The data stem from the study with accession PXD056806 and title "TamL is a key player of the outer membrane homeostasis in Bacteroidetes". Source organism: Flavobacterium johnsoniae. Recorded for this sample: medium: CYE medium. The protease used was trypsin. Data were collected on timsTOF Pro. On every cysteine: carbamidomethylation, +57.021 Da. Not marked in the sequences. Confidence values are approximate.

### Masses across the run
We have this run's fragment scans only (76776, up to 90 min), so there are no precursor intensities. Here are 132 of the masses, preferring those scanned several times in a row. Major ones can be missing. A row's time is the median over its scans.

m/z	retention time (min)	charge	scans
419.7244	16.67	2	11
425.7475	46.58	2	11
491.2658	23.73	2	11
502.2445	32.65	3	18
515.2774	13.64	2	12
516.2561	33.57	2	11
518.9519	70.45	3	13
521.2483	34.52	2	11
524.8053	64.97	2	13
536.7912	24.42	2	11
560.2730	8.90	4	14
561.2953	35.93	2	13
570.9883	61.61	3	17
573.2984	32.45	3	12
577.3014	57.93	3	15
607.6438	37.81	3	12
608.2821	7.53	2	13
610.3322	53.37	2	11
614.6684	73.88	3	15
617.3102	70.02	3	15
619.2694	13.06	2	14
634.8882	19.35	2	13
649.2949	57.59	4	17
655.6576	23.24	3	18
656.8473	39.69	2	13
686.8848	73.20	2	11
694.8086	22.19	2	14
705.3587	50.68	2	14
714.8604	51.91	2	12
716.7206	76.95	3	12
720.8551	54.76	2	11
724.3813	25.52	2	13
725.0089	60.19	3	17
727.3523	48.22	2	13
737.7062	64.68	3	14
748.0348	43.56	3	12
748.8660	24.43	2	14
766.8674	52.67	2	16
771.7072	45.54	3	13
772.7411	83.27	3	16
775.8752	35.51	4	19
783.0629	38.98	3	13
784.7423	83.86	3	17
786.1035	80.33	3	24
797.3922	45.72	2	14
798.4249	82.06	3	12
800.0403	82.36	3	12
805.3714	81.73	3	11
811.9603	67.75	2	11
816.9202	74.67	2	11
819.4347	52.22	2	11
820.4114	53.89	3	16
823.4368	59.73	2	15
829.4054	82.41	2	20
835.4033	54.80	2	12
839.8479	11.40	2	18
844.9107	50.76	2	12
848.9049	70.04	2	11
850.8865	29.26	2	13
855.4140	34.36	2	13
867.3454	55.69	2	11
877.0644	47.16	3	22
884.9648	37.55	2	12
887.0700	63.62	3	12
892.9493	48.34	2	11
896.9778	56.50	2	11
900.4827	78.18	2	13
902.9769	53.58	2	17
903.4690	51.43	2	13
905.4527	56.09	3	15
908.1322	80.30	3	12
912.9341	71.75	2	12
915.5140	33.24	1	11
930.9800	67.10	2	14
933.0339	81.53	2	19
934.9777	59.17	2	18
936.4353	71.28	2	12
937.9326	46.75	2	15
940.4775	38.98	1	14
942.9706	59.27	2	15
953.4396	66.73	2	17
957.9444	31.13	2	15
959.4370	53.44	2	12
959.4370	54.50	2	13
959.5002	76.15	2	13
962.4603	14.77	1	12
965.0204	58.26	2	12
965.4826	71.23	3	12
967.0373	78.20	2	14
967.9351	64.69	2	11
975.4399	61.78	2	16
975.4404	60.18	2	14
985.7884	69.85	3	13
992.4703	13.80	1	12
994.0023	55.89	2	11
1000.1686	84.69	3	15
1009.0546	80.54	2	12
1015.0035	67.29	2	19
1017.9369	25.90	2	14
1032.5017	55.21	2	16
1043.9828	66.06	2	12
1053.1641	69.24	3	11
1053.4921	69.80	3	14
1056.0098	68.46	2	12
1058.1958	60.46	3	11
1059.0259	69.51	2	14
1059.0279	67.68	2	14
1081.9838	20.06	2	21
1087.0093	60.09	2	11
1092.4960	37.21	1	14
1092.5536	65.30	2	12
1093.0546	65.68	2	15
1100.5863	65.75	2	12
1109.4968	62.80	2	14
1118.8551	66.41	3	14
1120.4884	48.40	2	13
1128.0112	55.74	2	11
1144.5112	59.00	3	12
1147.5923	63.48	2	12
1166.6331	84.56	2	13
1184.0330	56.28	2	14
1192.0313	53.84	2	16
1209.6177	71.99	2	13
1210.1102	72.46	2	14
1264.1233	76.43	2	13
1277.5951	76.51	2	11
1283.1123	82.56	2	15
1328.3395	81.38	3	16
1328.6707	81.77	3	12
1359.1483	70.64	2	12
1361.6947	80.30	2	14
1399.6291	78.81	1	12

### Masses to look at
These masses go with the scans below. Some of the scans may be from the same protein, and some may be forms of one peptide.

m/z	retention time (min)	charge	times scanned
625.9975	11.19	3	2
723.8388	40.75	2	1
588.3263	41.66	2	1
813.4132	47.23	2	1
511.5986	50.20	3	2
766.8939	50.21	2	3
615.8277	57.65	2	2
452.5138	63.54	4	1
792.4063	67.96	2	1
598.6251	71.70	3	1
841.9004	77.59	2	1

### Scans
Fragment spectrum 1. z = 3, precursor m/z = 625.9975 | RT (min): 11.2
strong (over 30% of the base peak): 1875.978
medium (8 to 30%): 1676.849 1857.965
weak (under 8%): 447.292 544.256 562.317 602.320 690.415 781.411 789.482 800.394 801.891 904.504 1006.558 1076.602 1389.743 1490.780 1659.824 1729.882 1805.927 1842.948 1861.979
Fragment assignments: -
Peptide: none found

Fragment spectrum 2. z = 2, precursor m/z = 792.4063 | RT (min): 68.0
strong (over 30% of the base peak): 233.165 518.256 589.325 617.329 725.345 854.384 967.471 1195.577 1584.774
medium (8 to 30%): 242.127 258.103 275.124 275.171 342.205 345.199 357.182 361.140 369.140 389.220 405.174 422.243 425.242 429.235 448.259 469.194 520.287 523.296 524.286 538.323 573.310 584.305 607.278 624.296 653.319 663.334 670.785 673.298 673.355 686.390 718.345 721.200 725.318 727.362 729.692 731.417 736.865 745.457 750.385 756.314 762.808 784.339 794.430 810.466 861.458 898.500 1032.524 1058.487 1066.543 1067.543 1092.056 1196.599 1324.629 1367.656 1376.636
Fragment assignments: 275.171 y2; 422.243 y3; 523.296 y4; 725.345 y6; 854.384 y7; 967.471 y8; 1066.543 y9; 1195.577 y10; 389.220 b3; 518.256 b4; 617.329 b5; 653.319 y11-H2O++; 233.165 a2; 342.205 EVL internal; 405.174 FQE internal; 429.235 VLES internal; 1067.543 y9 M+1
Peptide: LFQEVLESDTFQK
How sure: firm

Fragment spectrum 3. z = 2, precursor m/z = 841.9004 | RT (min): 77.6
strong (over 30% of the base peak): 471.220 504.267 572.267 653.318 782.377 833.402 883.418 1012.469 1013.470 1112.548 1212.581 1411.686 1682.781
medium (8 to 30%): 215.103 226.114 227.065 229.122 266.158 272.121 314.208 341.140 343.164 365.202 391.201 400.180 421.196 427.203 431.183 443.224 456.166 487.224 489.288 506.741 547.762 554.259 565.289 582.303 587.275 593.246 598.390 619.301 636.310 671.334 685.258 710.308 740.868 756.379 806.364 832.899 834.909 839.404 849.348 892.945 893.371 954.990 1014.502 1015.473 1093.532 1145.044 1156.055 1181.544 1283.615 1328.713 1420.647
Fragment assignments: 504.267 y4; 782.377 y6; 883.418 y7; 1012.469 y8; 506.741 y8++; 1212.581 y10; 1283.615 y11; 1411.686 y12; 272.121 b3; 400.180 b4; 471.220 b5; 572.267 b6; 671.334 b7; 1093.532 y9-H2O; 547.762 y9-NH3++; 554.259 b6-H2O; 653.318 b7-H2O; 443.224 a5; 832.899 p-H2O++; 833.402 p-NH3++; 215.103 DV internal; 343.164 DVQ internal; 1013.470 y8 M+1
Peptide: GDVQATVETFMEEVK
How sure: firm

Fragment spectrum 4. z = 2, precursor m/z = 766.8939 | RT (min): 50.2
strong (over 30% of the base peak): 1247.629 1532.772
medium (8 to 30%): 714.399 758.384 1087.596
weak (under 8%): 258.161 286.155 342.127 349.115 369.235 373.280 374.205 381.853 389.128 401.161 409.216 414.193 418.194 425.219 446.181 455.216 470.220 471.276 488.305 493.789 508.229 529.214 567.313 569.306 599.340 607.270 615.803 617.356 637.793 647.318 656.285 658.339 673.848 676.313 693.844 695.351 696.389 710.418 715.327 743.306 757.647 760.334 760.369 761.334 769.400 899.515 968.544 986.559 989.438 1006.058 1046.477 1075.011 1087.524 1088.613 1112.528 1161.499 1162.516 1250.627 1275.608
Fragment assignments: 373.280 y3; 488.305 y4; 617.356 y5; 714.399 y6; 899.515 y8; 986.559 y9; 493.789 y9++; 1087.596 y10; 1247.629 y11; 673.848 y12++; 286.155 b2; 446.181 b3; 693.844 b12++; 471.276 y4-NH3; 599.340 y5-H2O; 696.389 y6-H2O; 968.544 y9-H2O; 615.803 y11-NH3++; 529.214 b4-H2O; 258.161 a2; 418.194 a3; 758.384 p-NH3++; 1532.772 p; 342.127 PED internal; 349.115 CTS internal; 374.205 TSGK internal; 455.216 PEDL internal
Peptide: WVCTSGKPEDLLK
How sure: firm

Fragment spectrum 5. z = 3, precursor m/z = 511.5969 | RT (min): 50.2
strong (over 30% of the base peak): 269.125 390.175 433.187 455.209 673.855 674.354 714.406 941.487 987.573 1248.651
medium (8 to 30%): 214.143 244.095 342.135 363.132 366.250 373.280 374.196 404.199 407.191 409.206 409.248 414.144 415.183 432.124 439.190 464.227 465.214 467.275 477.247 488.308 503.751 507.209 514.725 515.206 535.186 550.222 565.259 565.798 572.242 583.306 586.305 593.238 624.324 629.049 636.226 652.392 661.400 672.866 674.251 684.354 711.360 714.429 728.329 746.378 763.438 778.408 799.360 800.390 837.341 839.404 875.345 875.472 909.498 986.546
Same neutral mass as scan 4, in a different charge state and at about the same time. Recurring here: that scan's y3, y4, y6, y9 and y12++.
Fragment assignments: 373.280 y3; 488.308 y4; 714.406 y6; 986.546 y9; 624.324 y11++; 673.855 y12++; 514.725 b9-NH3++; 572.242 b10-NH3++
Peptide: WVCTSGKPEDLLK
How sure: firm

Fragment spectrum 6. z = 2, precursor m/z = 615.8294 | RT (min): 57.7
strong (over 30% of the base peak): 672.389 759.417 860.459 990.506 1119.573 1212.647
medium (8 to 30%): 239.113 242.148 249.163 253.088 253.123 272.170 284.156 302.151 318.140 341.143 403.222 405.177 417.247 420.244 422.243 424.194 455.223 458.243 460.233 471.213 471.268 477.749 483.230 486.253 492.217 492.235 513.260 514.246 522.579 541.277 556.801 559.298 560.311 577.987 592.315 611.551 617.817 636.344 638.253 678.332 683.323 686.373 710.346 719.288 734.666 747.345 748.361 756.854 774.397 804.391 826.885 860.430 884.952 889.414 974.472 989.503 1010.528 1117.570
Fragment assignments: 272.170 y2; 458.243 y3; 559.298 y4; 672.389 y5; 759.417 y6; 860.459 y7; 989.503 y8; 1117.570 y10; 242.148 b3; 541.277 y4-H2O; 486.253 y8-H2O++
Peptide: LGAETSLTWPR
How sure: firm

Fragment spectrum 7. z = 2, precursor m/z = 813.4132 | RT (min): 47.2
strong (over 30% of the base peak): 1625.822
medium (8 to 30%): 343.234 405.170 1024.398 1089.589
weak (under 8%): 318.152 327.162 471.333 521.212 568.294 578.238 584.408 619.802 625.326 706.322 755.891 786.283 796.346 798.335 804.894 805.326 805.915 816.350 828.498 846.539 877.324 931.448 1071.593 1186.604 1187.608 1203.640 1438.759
Fragment assignments: 343.234 y3; 471.333 y4; 584.408 y5; 1089.589 y9; 1203.640 y10; 828.498 y7-NH3; 1071.593 y9-H2O; 1186.604 y10-NH3; 405.170 b4-H2O; 877.324 b8-H2O; 1024.398 b9-H2O; 804.894 p-NH3++; 1625.822 p
Peptide: STFSNDENFIKPVK
How sure: good

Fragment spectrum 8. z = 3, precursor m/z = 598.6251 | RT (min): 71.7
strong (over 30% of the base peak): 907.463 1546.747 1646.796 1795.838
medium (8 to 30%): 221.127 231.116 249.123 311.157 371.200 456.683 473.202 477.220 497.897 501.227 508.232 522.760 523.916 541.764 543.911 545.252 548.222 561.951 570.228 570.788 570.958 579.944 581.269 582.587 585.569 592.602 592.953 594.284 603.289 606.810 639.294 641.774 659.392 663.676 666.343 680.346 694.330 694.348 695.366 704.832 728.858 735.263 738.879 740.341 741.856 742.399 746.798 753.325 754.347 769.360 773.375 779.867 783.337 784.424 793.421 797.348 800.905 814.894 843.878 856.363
Fragment assignments: 581.269 y5; 694.348 y6; 793.421 y7; 907.463 y8; 522.760 y9++; 680.346 y12++; 773.375 y14++; 1646.796 y15; 249.123 b2; 501.227 b9++; 570.788 y10-NH3++; 728.858 y13-H2O++; 814.894 y15-H2O++; 231.116 b2-H2O; 548.222 b5-H2O; 541.764 b10-H2O++; 221.127 a2; 592.953 p-NH3+++
Peptide: FTADMAIHNVIGDSFR
How sure: firm

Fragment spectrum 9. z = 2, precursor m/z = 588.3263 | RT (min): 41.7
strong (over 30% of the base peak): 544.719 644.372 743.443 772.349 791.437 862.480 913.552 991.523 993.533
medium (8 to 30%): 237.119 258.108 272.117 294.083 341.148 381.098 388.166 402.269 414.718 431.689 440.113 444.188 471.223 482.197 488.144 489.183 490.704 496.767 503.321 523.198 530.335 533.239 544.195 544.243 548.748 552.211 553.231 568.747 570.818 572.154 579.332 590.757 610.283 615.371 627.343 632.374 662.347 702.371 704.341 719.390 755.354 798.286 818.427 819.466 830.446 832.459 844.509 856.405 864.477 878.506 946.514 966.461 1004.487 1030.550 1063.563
Fragment assignments: 402.269 y4; 530.335 y5; 644.372 y6; 791.437 y7; 862.480 y8; 991.523 y9; 627.343 y6-NH3
Peptide: IAEAFNQAIAK
How sure: firm

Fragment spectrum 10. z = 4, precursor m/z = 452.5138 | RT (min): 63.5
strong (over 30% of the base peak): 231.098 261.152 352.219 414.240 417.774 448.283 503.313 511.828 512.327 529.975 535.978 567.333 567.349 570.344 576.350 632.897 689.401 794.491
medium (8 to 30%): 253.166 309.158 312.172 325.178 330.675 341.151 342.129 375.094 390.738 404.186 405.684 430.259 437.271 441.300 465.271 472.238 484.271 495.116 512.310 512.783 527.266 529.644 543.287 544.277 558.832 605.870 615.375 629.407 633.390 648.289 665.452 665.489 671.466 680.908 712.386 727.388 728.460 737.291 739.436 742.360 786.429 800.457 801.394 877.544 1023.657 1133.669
Fragment assignments: 261.152 y2; 511.828 y9++; 576.350 y10++; 632.897 y11++; 465.271 y12+++; 414.240 b4; 543.287 b5; 503.313 y9-NH3++; 1133.669 y10-H2O; 567.349 y10-H2O++; 739.436 y13-NH3++; 472.238 LQTE internal
Peptide: ALQTELEGLLRPKPNK
How sure: good

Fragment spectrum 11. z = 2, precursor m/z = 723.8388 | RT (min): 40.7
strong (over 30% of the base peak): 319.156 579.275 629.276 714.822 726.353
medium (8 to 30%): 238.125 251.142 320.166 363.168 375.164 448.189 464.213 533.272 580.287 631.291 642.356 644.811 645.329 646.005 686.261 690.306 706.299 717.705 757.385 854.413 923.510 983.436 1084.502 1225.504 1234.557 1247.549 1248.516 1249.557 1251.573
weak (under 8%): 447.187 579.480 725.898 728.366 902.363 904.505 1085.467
Fragment assignments: 319.156 y3; 579.275 y5; 854.413 y7; 983.436 y8; 1084.502 y9; 1247.549 y10; 363.168 b3; 464.213 b4; 690.306 y6-NH3; 447.187 b4-NH3; 1225.504 b10-H2O; 714.822 p-H2O++
Peptide: QAYTEFQPYDGK
How sure: good

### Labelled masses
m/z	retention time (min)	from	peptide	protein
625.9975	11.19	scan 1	unknown	-
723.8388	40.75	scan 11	QAYTEFQPYDGK	Xylan alpha-1,2-glucuronidase (A5FIE2)
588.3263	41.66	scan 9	IAEAFNQAIAK	hutU
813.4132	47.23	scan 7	STFSNDENFIKPVK	Xylan alpha-1,2-glucuronidase (A5FIE2)
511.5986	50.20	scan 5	WVCTSGKPEDLLK	hutU
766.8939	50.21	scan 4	WVCTSGKPEDLLK	hutU
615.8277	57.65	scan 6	LGAETSLTWPR	Surface antigen (D15) (A5FIP1)
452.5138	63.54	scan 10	ALQTELEGLLRPKPNK	Surface antigen (D15) (A5FIP1)
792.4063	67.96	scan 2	LFQEVLESDTFQK	Xylan alpha-1,2-glucuronidase (A5FIE2)
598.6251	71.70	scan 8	FTADMAIHNVIGDSFR	hutU
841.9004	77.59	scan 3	GDVQATVETFMEEVK	DNA-binding protein HU-beta (A0A1B2TXU4)

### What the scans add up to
- Scans 2, 7 and 11: 3 peptides of Xylan alpha-1,2-glucuronidase (Fjoh_1993, A5FIE2). These scans cover residues 355-366, 423-435 and 503-516 of its 717 residues.
- Scans 4, 5, 8 and 9: 3 peptides of Urocanate hydratase (hutU, A5FIN3). These scans cover residues 442-454, 512-522 and 556-571 of its 658 residues.
- Scans 6 and 10: 2 peptides of Surface antigen (D15) (Fjoh_1900, A5FIP1). These scans cover residues 59-74 and 419-429 of its 772 residues.